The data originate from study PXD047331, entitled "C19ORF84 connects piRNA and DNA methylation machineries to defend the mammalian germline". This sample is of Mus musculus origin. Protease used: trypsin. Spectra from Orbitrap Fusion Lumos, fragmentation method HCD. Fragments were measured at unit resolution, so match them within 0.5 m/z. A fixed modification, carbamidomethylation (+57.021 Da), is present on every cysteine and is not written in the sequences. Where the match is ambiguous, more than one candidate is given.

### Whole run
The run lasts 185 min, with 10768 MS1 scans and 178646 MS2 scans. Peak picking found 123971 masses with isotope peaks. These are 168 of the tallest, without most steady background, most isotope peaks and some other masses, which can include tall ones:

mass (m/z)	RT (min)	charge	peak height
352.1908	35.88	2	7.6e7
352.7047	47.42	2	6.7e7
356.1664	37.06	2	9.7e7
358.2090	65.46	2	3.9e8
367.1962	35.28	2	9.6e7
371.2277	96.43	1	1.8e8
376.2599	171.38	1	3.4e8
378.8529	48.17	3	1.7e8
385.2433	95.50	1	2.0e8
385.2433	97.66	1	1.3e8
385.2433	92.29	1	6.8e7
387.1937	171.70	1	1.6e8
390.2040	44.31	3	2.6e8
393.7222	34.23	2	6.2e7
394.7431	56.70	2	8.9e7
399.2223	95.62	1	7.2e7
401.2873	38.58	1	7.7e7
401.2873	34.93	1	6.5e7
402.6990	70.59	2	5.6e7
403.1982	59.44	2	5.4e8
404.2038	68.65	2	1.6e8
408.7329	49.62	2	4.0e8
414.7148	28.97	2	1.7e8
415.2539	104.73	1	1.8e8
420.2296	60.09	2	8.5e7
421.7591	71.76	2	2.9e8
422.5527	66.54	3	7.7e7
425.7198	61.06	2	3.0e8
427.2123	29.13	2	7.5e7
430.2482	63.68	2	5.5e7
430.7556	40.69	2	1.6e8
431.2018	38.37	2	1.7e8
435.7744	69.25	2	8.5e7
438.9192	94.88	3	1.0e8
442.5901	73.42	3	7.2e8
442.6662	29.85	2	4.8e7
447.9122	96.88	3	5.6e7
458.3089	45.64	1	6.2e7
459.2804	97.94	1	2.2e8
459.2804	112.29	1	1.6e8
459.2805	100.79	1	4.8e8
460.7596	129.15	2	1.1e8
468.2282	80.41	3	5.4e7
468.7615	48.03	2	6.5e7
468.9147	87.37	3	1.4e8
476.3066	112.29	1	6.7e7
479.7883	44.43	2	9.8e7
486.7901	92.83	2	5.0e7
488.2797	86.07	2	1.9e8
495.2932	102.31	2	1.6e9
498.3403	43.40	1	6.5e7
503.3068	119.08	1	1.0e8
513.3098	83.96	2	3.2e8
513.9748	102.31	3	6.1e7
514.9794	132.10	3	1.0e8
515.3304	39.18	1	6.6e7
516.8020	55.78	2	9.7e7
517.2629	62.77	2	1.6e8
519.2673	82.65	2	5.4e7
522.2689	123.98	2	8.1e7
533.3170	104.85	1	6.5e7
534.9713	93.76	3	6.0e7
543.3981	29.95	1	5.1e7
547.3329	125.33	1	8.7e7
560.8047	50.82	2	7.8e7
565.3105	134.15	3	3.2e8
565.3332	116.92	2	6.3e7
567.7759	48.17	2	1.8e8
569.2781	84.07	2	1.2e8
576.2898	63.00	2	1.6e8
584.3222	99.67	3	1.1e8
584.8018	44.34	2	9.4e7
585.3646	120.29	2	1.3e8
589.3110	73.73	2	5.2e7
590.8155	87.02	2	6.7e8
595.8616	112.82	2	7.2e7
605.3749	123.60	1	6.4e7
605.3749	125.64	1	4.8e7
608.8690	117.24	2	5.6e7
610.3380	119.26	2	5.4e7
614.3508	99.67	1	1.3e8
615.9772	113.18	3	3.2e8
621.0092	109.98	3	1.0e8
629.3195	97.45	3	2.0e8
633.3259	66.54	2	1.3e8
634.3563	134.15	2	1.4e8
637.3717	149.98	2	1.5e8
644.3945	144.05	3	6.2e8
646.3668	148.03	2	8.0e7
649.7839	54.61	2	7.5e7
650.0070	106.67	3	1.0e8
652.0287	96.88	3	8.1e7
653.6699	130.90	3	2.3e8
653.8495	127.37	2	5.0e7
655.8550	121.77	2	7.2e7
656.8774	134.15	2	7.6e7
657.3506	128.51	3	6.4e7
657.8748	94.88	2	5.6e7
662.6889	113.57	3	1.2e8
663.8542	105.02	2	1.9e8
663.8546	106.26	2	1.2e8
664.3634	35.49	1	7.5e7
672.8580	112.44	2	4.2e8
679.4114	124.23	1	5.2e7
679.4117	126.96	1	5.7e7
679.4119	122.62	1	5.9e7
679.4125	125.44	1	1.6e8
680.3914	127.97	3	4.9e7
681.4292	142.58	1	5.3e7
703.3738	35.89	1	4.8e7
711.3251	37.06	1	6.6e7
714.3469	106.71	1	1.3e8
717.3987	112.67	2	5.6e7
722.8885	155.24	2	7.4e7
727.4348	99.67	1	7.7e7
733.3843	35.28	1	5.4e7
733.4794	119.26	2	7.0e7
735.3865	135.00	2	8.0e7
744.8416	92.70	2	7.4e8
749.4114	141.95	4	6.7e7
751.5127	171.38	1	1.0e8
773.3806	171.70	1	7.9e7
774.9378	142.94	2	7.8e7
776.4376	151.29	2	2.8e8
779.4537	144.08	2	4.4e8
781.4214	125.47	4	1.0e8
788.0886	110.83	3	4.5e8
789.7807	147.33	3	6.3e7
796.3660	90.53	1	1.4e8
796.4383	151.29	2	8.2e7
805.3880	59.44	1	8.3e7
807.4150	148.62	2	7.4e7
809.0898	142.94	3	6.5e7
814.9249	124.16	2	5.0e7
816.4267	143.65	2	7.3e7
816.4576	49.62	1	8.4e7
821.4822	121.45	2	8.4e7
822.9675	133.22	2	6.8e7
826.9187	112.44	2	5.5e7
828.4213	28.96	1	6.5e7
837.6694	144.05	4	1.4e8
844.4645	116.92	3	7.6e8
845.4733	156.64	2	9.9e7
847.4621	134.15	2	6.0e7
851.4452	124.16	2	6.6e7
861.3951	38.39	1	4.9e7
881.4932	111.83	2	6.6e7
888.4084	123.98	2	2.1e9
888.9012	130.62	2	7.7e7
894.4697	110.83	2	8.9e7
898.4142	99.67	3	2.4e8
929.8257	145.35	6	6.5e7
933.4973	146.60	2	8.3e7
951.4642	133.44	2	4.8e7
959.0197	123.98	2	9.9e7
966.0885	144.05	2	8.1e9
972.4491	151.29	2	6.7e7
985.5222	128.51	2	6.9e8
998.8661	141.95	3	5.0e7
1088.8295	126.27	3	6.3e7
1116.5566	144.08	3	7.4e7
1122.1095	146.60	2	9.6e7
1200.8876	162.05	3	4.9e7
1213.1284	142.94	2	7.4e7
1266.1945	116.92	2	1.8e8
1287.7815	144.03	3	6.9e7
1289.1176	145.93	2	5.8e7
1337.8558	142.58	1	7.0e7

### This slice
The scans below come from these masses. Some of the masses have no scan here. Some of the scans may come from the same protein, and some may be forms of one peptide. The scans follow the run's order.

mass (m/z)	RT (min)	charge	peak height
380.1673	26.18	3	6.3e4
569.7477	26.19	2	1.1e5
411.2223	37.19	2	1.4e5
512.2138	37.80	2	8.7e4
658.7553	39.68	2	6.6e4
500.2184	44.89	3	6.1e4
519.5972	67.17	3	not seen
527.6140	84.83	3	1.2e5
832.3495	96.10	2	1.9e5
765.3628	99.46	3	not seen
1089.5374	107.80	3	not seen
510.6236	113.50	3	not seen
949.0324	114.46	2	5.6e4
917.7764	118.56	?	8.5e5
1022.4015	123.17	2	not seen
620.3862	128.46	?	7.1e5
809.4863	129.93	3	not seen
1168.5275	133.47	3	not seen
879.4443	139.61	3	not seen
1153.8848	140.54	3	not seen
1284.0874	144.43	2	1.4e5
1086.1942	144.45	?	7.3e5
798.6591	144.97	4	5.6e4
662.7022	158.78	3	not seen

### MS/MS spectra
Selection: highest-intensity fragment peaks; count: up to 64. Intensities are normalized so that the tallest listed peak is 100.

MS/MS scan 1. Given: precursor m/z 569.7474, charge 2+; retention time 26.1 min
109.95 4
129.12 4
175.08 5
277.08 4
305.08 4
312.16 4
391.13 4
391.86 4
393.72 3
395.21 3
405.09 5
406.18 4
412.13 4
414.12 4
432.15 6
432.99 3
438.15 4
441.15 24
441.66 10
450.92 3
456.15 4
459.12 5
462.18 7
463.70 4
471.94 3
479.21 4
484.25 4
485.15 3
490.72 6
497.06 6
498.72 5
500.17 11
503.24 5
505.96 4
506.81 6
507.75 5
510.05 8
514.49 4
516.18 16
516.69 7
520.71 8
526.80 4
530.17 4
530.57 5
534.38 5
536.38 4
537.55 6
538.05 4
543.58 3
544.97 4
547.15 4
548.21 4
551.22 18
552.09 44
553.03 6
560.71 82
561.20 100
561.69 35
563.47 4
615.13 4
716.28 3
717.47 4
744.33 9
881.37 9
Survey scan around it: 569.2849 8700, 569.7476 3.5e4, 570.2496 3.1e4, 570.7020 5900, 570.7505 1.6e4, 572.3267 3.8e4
Putative peptide: QEHEDSTHR (0.99)
Peak labels: 109.95 (immonium H), 175.08 (y1), 312.16 (y2), 441.15 (y7++), 500.17 (y4), 561.20 (parent-H2O++), 744.33 (y6), 881.37 (y7)

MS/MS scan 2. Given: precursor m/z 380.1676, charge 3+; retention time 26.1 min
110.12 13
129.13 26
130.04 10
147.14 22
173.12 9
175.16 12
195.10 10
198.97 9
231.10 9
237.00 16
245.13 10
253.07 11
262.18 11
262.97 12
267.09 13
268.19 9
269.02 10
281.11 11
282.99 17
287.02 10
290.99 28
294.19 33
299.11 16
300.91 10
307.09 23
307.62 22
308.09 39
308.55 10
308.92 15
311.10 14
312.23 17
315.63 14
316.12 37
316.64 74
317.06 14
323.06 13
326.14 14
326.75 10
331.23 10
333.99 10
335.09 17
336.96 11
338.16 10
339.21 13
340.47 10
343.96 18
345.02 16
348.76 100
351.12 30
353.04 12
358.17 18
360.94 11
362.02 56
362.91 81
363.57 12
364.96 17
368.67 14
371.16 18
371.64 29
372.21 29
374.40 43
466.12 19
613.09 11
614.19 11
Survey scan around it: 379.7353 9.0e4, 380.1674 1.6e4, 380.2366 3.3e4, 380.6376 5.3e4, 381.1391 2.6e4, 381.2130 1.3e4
Putative peptide: QEHEDSTHR (0.60)
Peak labels: 110.12 (immonium H), 175.16 (y1), 294.19 (y2-H2O), 308.09 (y5++), 312.23 (y2), 374.40 (parent-H2O+++)

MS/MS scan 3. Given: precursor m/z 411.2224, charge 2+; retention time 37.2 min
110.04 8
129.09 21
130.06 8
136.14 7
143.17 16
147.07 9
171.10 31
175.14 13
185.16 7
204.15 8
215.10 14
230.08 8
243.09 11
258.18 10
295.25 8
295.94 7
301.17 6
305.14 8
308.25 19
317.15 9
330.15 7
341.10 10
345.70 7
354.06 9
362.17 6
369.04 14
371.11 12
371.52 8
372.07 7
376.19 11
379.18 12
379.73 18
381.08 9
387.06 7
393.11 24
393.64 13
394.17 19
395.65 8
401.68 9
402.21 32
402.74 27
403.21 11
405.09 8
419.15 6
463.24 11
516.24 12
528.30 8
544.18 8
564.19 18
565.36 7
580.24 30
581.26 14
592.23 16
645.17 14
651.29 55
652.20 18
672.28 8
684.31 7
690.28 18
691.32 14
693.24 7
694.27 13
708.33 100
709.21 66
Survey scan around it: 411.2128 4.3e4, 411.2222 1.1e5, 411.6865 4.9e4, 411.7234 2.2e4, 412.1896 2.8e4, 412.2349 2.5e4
Putative peptide: LGSTSATGK (0.99)
Peak labels: 129.09 (y1-H2O), 143.17 (a2), 147.07 (y1), 171.10 (b2), 204.15 (y2), 230.08 (a3), 258.18 (b3), 305.14 (y3), 341.10 (b4-H2O), 376.19 (y4), 402.21 (parent-H2O++), 463.24 (y5), 564.19 (y6), 565.36 (y6 13C), 651.29 (y7), 652.20 (y7 13C), 690.28 (y8-H2O), 708.33 (y8)

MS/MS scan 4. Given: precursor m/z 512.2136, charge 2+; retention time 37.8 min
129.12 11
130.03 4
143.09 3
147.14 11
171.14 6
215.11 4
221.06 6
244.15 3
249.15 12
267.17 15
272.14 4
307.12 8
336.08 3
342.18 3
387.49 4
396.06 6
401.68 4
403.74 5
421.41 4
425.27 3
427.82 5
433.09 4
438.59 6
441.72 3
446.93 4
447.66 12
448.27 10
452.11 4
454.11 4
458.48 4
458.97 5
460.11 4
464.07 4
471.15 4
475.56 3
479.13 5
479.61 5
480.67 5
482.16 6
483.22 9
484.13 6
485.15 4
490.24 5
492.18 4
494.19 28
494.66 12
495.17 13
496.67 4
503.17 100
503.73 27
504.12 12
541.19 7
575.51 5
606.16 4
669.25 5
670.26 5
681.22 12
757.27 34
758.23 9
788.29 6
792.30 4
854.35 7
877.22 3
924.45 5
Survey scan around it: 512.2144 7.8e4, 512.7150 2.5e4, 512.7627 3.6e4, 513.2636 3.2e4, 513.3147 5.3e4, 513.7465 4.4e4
Putative peptide: EHSESFCK (0.99)
Peak labels: 129.12 (y1-H2O), 147.14 (y1), 249.15 (b2-H2O), 267.17 (b2), 307.12 (y2), 336.08 (b3-H2O), 447.66 (y7++), 483.22 (b4), 503.17 (parent-H2O++), 541.19 (y4), 757.27 (y6), 758.23 (y6 13C), 877.22 (b7)

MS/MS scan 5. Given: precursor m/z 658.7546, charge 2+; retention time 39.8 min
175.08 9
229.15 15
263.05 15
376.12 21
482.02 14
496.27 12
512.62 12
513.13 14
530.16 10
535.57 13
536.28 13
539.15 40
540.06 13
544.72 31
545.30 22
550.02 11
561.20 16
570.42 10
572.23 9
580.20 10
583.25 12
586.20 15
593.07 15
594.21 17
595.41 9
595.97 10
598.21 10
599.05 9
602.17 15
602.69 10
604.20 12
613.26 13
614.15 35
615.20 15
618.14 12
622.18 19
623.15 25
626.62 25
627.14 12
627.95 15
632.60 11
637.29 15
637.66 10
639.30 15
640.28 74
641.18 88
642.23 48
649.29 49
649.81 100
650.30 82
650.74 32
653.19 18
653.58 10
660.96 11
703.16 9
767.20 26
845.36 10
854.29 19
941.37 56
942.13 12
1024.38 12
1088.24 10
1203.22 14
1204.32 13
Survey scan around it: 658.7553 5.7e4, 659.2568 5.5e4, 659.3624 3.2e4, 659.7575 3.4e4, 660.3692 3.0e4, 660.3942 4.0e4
Putative peptide: IDM[+15.9949]SSNNGCM[+15.9949]R (0.99)
Peak labels: 175.08 (y1), 229.15 (b2), 376.12 (b3), 482.02 (y3), 539.15 (y4), 540.06 (y4 13C), 544.72 (y9++), 602.17 (y10++), 649.81 (parent-H2O++), 653.19 (y5), 767.20 (y6), 854.29 (y7), 941.37 (y8), 1088.24 (y9)

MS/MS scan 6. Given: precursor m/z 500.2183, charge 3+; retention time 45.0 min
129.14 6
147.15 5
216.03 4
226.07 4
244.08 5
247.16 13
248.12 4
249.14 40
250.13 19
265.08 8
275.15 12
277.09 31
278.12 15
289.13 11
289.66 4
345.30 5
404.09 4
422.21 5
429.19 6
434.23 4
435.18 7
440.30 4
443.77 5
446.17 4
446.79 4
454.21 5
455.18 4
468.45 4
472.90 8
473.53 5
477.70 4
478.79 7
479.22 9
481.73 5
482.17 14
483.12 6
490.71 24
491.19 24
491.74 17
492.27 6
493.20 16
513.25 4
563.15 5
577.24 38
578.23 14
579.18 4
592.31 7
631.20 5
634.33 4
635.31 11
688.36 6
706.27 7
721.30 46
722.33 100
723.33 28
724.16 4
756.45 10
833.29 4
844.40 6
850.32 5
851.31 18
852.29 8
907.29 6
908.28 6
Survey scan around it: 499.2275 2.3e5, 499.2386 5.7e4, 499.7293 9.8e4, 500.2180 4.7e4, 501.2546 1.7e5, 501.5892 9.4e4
Putative peptide: DKEEEM[+15.9949]EVAM[+15.9949]QK (0.99)
Peak labels: 147.15 (y1), 216.03 (a2), 226.07 (b2-H2O), 244.08 (b2), 247.16 (y4++), 275.15 (y2), 422.21 (y3), 454.21 (b7++), 490.71 (y8-NH3++ or y8-H2O++), 493.20 (y4), 592.31 (y5), 631.20 (b5), 721.30 (y6), 851.31 (y7-NH3), 852.29 (y7-NH3 13C), 907.29 (b7)

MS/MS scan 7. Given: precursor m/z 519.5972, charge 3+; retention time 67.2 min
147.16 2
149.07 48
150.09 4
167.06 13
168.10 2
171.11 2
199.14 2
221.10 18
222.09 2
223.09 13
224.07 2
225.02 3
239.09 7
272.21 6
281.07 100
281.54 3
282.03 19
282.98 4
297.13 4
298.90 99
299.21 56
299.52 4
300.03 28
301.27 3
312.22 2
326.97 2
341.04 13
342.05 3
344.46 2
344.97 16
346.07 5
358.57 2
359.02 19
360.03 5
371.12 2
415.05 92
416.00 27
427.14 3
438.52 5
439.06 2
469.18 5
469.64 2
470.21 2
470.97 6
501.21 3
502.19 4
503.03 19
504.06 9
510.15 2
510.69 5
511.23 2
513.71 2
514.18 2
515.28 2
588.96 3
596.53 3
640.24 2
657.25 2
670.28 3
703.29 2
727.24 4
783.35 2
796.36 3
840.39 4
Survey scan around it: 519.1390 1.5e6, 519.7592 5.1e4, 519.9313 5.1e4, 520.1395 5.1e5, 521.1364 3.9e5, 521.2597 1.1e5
Putative peptide: QQALSAAGTQGPANSR (0.65)
Peak labels: 221.10 (b4++), 239.09 (b2-H2O), 415.05 (b9++), 670.28 (b7), 727.24 (b8)

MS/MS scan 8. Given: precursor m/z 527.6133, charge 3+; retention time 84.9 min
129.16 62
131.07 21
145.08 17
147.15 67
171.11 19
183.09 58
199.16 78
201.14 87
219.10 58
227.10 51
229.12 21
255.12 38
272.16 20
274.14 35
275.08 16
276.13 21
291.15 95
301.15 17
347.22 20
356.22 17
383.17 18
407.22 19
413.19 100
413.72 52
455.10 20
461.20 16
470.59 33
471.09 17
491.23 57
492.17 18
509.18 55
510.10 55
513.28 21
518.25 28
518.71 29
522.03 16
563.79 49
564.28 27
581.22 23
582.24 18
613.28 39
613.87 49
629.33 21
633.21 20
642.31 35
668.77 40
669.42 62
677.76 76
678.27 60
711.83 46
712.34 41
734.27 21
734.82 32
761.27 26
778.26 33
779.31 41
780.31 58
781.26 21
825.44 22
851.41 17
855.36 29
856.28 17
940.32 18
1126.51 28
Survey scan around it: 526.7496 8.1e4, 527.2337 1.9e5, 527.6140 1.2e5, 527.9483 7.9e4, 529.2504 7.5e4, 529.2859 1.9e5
Putative peptide: ILEVN[+0.9840]GVNVEGATHK (0.90) / ILEVNGVN[+0.9840]VEGATHK (0.10)
Too few site-determining ions to place the modification firmly.
Peak labels for the leading candidate: 129.16 (y1-H2O), 147.15 (y1), 199.16 (a2), 227.10 (b2), 356.22 (b3), 455.10 (b4), 470.59 (b9++), 513.28 (y5), 564.28 (y11++), 613.28 (y12++), 642.31 (y6), 677.76 (y13++), 734.82 (y14++), 855.36 (y8), 856.28 (y8 13C), 1126.51 (y11)

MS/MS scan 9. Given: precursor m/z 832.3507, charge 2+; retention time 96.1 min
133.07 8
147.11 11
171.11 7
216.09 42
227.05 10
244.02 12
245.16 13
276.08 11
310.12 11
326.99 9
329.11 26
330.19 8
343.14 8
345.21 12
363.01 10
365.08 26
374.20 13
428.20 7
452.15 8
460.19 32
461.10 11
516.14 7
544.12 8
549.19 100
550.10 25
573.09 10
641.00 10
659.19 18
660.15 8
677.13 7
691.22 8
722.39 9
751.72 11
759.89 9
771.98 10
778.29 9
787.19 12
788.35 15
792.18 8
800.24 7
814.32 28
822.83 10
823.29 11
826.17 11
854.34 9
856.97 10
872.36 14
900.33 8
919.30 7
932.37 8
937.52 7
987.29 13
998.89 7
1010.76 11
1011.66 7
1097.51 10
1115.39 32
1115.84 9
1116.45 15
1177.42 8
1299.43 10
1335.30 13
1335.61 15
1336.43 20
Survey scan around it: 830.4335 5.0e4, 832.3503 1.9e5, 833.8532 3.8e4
Putative peptide: SQLPM[+15.9949]EGLDQPSCDA (0.99)
Peak labels: 216.09 (b2), 329.11 (b3), 365.08 (y3), 452.15 (y4), 549.19 (y5), 550.10 (y5 13C), 573.09 (b5), 659.19 (y6-H2O), 677.13 (y6), 792.18 (y7), 823.29 (parent-H2O++), 854.34 (b8-H2O), 872.36 (b8), 987.29 (b9), 1097.51 (b10-H2O), 1115.39 (b10), 1299.43 (b12), 1335.61 (y12)

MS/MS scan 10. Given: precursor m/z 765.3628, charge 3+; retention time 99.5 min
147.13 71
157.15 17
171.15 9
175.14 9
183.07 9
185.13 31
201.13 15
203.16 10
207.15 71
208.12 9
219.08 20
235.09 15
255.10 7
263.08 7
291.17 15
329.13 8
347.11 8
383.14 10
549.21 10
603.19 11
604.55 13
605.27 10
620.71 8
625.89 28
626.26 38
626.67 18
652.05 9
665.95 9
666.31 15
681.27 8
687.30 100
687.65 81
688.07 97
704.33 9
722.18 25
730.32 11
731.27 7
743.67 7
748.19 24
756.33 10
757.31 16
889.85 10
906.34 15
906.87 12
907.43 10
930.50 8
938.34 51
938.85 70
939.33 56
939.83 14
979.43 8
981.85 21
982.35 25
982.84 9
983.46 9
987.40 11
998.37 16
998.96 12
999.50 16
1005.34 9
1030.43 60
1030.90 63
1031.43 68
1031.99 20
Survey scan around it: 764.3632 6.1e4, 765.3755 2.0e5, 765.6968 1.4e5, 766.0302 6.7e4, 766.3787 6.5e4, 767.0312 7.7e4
Putative peptide: SFPSPTQCSHCTSLM[+15.9949]VGLIR (0.90)
Peak labels: 157.15 (y1-H2O), 175.14 (y1), 207.15 (a2), 235.09 (b2), 626.26 (y16+++), 652.05 (y11++), 687.65 (y18+++), 704.33 (y6), 889.85 (y15++), 938.85 (y16++), 982.35 (y17++), 1030.90 (y18++)

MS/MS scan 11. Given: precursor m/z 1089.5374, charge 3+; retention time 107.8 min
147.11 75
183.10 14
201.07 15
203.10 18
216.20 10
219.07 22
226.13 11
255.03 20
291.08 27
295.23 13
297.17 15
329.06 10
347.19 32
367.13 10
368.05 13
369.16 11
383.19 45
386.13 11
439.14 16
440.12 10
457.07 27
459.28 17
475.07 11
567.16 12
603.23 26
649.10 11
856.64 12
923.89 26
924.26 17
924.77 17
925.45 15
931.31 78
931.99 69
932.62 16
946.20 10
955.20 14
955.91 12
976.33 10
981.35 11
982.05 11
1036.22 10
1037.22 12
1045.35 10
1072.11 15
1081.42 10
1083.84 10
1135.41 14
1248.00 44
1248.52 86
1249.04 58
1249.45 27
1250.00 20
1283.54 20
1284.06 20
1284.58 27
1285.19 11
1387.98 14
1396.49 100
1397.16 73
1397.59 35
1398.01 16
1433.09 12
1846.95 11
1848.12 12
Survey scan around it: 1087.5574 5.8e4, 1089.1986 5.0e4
Putative peptide: unidentified

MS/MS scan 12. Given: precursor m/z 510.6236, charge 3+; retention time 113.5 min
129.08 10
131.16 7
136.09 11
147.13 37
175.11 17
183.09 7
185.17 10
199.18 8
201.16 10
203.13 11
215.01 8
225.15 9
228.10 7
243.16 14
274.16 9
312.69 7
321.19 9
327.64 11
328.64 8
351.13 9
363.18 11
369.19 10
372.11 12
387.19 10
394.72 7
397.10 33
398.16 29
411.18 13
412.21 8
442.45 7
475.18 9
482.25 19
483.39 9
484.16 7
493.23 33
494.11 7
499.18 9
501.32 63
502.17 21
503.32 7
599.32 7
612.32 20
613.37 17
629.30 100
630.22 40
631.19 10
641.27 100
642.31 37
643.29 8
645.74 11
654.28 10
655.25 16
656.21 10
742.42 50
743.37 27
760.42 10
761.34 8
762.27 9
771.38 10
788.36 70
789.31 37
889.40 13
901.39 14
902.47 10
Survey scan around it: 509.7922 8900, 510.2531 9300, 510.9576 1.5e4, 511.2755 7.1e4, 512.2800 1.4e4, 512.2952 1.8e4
Putative peptide: RAGLNEFIQNLVR (0.99)
Peak labels: 129.08 (a1), 175.11 (y1), 228.10 (b2), 274.16 (y2), 321.19 (b6++), 369.19 (y3-H2O), 387.19 (y3), 394.72 (b7++), 501.32 (y4), 502.17 (y4 13C), 612.32 (y5-NH3), 629.30 (y5), 630.22 (y5 13C), 641.27 (b6), 642.31 (b6 13C), 742.42 (y6), 743.37 (y6 13C), 788.36 (b7), 789.31 (b7 13C), 889.40 (y7), 901.39 (b8), 902.47 (b8 13C)

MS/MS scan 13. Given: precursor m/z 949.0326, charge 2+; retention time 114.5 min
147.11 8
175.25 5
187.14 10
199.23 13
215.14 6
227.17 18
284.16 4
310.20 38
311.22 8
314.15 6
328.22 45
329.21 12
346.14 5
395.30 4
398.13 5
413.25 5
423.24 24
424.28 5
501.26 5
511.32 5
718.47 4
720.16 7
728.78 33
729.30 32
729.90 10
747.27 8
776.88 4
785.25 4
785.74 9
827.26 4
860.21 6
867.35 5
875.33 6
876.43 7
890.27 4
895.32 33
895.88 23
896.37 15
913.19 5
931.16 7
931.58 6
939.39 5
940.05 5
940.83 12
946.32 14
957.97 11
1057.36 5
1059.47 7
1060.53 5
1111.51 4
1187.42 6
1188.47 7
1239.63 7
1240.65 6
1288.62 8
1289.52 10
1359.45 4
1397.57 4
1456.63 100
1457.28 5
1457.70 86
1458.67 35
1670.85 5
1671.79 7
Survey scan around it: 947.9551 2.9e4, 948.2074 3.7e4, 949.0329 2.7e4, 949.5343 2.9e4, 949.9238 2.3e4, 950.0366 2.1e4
Putative peptide: IITIPATQLAQCQLQAK (0.99)
Peak labels: 147.11 (y1), 199.23 (a2), 227.17 (b2), 310.20 (b3-H2O), 328.22 (b3), 346.14 (y3), 413.25 (a4), 423.24 (b4-H2O), 728.78 (y13++), 747.27 (y6), 785.74 (y14++), 875.33 (y7), 940.05 (parent-H2O++), 940.83 (parent-NH3++), 946.32 (y8), 1059.47 (y9), 1060.53 (y9 13C), 1288.62 (y11), 1456.63 (y13), 1670.85 (y15), 1671.79 (y15 13C)

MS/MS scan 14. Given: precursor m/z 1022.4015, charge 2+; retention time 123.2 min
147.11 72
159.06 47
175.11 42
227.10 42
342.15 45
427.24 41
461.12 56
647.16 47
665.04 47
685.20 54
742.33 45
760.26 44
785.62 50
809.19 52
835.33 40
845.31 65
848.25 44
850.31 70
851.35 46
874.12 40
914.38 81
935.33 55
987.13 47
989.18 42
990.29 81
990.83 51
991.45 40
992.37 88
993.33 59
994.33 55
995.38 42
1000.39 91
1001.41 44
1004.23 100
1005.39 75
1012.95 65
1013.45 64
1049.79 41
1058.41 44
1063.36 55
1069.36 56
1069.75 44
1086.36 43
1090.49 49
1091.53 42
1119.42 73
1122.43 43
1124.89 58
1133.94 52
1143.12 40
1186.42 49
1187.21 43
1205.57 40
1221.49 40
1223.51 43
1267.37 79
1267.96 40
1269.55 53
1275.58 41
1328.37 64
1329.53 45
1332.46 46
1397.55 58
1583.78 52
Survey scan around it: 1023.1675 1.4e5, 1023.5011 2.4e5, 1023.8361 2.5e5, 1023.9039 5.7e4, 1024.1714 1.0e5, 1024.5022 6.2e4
Putative peptide: WDTDEEGM[+15.9949]AFCFEYAR with an M+1 precursor (0.85)
Peak labels: 175.11 (y1), 647.16 (b5), 685.20 (y5), 845.31 (y6), 992.37 (y7), 993.33 (y7 13C), 1012.95 (parent-H2O++), 1063.36 (y8), 1267.37 (y10)

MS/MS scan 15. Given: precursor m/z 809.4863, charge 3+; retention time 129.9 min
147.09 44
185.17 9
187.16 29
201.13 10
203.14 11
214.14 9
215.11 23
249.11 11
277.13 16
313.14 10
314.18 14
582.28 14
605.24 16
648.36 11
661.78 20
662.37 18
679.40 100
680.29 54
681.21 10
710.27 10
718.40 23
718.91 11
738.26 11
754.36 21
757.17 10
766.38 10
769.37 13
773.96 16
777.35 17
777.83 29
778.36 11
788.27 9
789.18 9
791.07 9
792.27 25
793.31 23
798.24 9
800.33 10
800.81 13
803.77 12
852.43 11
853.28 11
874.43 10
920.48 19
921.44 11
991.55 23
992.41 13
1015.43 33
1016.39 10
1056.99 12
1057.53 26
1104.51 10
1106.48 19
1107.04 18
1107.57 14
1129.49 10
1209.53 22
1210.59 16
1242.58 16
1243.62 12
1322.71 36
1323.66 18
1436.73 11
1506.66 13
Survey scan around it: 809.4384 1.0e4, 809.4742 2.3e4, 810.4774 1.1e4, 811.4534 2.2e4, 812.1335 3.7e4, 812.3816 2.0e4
Putative peptide: TLVAVERPLDDIIAQLPPPIKK (0.99)
Peak labels: 147.09 (y1), 187.16 (a2), 215.11 (b2), 314.18 (b3), 582.28 (y5), 605.24 (b11++), 661.78 (b12++), 679.40 (y6), 680.29 (y6 13C), 718.40 (b13++), 738.26 (y20+++), 754.36 (b14++), 769.37 (b7), 803.77 (parent-H2O+++), 874.43 (b16++), 920.48 (y8), 921.44 (y8 13C), 991.55 (y9), 992.41 (y9 13C), 1057.53 (y19++), 1104.51 (y10), 1106.48 (y20++), 1209.53 (b11), 1210.59 (b11 13C), 1322.71 (b12), 1323.66 (b12 13C), 1506.66 (b14)

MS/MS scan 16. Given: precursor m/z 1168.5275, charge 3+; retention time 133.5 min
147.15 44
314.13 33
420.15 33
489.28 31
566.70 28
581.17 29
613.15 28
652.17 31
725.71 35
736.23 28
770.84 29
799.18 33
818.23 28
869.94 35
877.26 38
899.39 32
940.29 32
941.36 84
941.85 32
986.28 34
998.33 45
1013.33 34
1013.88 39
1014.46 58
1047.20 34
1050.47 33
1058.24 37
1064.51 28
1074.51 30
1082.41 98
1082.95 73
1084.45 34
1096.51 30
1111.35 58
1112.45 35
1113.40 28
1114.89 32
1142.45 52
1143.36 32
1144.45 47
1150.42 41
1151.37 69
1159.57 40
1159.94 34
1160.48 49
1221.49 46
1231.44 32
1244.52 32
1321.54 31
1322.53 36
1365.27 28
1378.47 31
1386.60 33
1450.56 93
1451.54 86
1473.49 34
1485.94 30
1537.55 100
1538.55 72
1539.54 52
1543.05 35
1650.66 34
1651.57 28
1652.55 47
Putative peptide: M[+15.9949]NDDGTVQSSVAVGTPDYISPEILQAM[+31.9898]EDGMGK (0.30) / M[+15.9949]NDDGTVQSSVAVGTPDYISPEILQAMEDGM[+31.9898]GK (0.10)
Too few site-determining ions to place the modification firmly.
Peak labels for the leading candidate: 147.15 (y1), 566.70 (b11-H2O++), 613.15 (y11++), 799.18 (y7), 877.26 (b8), 998.33 (y9), 1013.88 (y18++), 1111.35 (y10), 1112.45 (y10 13C), 1142.45 (y21++), 1150.42 (b11), 1221.49 (b12), 1244.52 (b24-H2O++), 1378.47 (y26++), 1450.56 (y13), 1451.54 (y13 13C), 1537.55 (y14), 1538.55 (y14 13C), 1650.66 (y15 or b31++)

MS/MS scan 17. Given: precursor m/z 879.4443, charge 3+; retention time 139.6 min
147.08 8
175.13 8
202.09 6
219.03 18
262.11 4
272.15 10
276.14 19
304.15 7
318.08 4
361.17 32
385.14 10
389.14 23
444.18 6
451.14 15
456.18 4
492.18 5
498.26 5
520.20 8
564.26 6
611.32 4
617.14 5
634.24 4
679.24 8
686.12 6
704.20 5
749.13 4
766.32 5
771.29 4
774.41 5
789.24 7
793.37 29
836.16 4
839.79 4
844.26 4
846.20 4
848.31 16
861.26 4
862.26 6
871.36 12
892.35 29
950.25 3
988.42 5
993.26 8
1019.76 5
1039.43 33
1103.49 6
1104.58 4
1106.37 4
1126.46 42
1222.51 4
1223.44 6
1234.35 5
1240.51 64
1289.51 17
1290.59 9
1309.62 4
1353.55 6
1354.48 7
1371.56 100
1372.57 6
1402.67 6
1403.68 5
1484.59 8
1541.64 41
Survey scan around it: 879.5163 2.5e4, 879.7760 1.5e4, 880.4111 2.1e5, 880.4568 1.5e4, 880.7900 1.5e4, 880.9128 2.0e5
Putative peptide: KEEDSTVGM[+15.9949]LQIGEDVDYLLIPR (0.99)
Peak labels: 175.13 (y1), 272.15 (y2), 385.14 (y3), 498.26 (y4), 611.32 (y5), 771.29 (b7-H2O), 774.41 (y6), 789.24 (b7), 846.20 (b8), 871.36 (y7-H2O), 988.42 (y8), 993.26 (b9), 1103.49 (y9), 1104.58 (y9 13C), 1106.37 (b10), 1126.46 (b20++), 1222.51 (b22-H2O++), 1234.35 (b11), 1289.51 (y11), 1290.59 (y11 13C), 1402.67 (y12), 1403.68 (y12 13C)

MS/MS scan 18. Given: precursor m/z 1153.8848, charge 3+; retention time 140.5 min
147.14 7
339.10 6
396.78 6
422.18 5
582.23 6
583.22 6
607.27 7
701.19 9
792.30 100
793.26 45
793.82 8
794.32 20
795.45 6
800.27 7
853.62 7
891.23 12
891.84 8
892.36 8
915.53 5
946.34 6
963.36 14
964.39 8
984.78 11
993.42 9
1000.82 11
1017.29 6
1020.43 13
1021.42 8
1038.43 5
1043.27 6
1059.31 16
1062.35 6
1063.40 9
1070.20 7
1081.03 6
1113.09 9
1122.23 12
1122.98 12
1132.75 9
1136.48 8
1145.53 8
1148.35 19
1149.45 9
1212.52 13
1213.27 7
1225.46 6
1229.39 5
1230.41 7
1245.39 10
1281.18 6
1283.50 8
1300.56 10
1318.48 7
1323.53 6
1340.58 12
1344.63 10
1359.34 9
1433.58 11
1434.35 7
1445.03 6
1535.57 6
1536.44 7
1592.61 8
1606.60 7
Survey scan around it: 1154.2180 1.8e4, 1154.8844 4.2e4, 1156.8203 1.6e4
Putative peptide: GILSSQTENEGLASGPDVLGTDGLQEVPLCSCR (0.90)
Peak labels: 396.78 (y6++), 422.18 (y3), 582.23 (y4), 792.30 (y6), 793.26 (y6 13C), 891.23 (y7), 963.36 (b20++), 1020.43 (y8), 1021.42 (y8 13C), 1059.31 (b10), 1062.35 (b22-H2O++), 1212.52 (b12-NH3), 1229.39 (b12), 1283.50 (b13-NH3), 1300.56 (b13), 1318.48 (y11), 1433.58 (y12)

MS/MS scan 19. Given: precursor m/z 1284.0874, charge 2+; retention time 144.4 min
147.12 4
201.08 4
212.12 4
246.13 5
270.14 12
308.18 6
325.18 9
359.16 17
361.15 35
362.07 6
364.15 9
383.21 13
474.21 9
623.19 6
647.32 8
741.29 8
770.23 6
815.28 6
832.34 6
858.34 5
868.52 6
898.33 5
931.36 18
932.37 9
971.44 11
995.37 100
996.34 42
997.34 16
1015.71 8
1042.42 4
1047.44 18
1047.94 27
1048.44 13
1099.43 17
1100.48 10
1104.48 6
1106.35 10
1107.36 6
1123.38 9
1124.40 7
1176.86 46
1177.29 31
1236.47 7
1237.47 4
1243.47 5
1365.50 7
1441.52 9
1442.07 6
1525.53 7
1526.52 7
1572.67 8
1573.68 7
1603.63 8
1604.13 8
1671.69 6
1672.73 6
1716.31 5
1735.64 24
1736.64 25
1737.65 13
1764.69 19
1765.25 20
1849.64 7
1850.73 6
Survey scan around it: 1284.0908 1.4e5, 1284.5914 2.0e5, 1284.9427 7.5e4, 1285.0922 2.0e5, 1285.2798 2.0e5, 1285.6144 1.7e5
Putative peptide: SLCIPFNPLCELQPGAM[+15.9949]CVCGK (0.99)
Peak labels: 147.12 (y1), 201.08 (b2), 361.15 (b3), 362.07 (b3 13C), 364.15 (y3), 474.21 (b4), 623.19 (y5), 770.23 (y6), 815.28 (b7-NH3), 832.34 (b7), 868.52 (y15++), 898.33 (y8), 995.37 (y9), 996.34 (y9 13C), 1042.42 (b9), 1047.94 (y18++), 1106.35 (y10-NH3), 1107.36 (y10-NH3 13C), 1123.38 (y10), 1124.40 (y10 13C), 1236.47 (y11), 1237.47 (y11 13C), 1365.50 (y12), 1525.53 (y13), 1526.52 (y13 13C), 1572.67 (b13), 1573.68 (b13 13C), 1735.64 (y15), 1736.64 (y15 13C), 1849.64 (y16), 1850.73 (y16 13C)

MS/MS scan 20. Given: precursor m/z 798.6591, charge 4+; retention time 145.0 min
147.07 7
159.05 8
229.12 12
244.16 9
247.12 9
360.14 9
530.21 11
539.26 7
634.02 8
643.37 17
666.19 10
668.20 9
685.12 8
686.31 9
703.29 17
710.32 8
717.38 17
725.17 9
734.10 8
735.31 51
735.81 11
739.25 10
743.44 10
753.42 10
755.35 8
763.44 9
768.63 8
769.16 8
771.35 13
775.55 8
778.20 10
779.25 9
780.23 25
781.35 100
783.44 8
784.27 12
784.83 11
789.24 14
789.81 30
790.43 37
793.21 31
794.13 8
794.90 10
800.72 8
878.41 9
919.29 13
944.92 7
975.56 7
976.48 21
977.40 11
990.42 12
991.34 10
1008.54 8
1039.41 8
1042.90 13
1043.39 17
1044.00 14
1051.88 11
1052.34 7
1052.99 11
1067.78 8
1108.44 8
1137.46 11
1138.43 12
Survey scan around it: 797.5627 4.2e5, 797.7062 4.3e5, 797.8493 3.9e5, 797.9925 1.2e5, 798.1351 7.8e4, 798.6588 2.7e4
Putative peptide: LGAKEDFLEIQNHPFFESLSWTDLVQK (0.90)
Peak labels: 147.07 (y1), 159.05 (immonium W), 244.16 (y4++), 686.31 (y6-NH3), 703.29 (y6), 743.44 (b7-H2O), 768.63 (b20+++), 800.72 (y13++), 975.56 (a9), 976.48 (y8), 977.40 (y8 13C), 1008.54 (b17++), 1051.88 (b18++), 1108.44 (b19++)

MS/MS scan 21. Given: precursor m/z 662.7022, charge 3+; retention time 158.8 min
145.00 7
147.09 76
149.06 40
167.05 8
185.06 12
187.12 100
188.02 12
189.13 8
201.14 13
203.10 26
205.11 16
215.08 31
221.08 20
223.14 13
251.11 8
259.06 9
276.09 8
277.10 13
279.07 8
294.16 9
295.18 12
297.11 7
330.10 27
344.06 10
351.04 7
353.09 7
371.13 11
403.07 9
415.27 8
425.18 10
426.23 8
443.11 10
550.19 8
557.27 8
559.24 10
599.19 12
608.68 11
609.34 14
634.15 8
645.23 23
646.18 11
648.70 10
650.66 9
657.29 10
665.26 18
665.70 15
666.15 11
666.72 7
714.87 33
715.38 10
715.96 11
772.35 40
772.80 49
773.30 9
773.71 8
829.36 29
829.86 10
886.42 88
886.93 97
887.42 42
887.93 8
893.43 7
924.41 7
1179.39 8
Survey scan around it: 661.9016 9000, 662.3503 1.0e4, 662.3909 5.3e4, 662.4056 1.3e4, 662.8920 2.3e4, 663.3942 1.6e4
Putative peptide: DVDLDVLVEALRPVGTFK (0.99)
Peak labels: 147.09 (y1), 187.12 (a2), 215.08 (b2), 277.10 (y2-NH3), 294.16 (y2), 330.10 (b3), 415.27 (a4), 425.18 (b4-H2O), 443.11 (b4), 559.24 (y10++), 609.34 (y11++), 657.29 (b6), 665.26 (y12++), 714.87 (y13++), 772.80 (y14++), 829.36 (y15++), 886.93 (y16++)

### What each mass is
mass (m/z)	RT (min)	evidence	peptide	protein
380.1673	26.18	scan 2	QEHEDSTHR (uncertain)	Cdc42bpb, if the peptide is right
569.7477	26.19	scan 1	QEHEDSTHR	Cdc42bpb
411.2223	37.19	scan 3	LGSTSATGK	Utp4
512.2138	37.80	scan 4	EHSESFCK	Cdc42bpb
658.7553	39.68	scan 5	IDM[+15.9949]SSNNGCM[+15.9949]R	Eprs1
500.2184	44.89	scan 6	DKEEEM[+15.9949]EVAM[+15.9949]QK	Cdc42bpb
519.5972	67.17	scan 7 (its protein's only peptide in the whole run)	QQALSAAGTQGPANSR (uncertain)	Spata21, if the peptide is right (rests on one peptide)
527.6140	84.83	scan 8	ILEVN[+0.9840]GVNVEGATHK (site uncertain)	Snx27
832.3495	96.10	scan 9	SQLPM[+15.9949]EGLDQPSCDA	Cdc42bpb
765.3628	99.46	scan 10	SFPSPTQCSHCTSLM[+15.9949]VGLIR	Cdc42bpb
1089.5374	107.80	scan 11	unknown	-
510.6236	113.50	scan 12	RAGLNEFIQNLVR	Sgk3
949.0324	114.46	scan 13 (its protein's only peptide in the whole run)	IITIPATQLAQCQLQAK	Elf2 (rests on one peptide)
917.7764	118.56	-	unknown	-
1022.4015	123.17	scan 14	WDTDEEGM[+15.9949]AFCFEYAR with an M+1 precursor	Snx27
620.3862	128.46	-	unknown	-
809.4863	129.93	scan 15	TLVAVERPLDDIIAQLPPPIKK	Utp4
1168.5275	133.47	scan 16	M[+15.9949]NDDGTVQSSVAVGTPDYISPEILQAM[+31.9898]EDGMGK (only a guess)	Cdc42bpb, if the peptide is right
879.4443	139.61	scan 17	KEEDSTVGM[+15.9949]LQIGEDVDYLLIPR	Ccdc8
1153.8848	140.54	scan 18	GILSSQTENEGLASGPDVLGTDGLQEVPLCSCR	Ehmt1
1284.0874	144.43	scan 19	SLCIPFNPLCELQPGAM[+15.9949]CVCGK	Eprs1
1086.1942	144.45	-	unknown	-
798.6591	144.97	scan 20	LGAKEDFLEIQNHPFFESLSWTDLVQK	Sgk3
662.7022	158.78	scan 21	DVDLDVLVEALRPVGTFK	Ccdc8

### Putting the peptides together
- Scans 1, 4, 6, 9 and 10: 5 peptides of Serine/threonine-protein kinase MRCK beta (Cdc42bpb, Q7TT50). These scans cover residues 519-527, 600-611, 648-655, 1033-1052 and 1699-1713 of its 1713 residues. Scans 2 and 16 may belong here too.
- Scans 3 and 15: 2 peptides of U3 small nucleolar RNA-associated protein 4 homolog (Utp4, Q8R2N2). These scans cover residues 360-368 and 660-681 of its 686 residues.
- Scans 5 and 19: 2 peptides of Bifunctional glutamate/proline--tRNA ligase (Eprs1, Q8CGC7). These scans cover residues 342-352 and 1478-1499 of its 1512 residues.
- Scans 8 and 14: 2 peptides of Sorting nexin-27 (Snx27, Q3UHD6). These scans cover residues 99-113 and 475-490 of its 539 residues.
- Scans 12 and 20: 2 peptides of Serine/threonine-protein kinase Sgk3 (Sgk3, Q9ERE3). These scans cover residues 91-103 and 404-430 of its 496 residues.
- Scans 17 and 21: 2 peptides of Coiled-coil domain containing 8 (Ccdc8, A0A991EPJ6). These scans cover residues 38-55 and 63-85 of its 755 residues.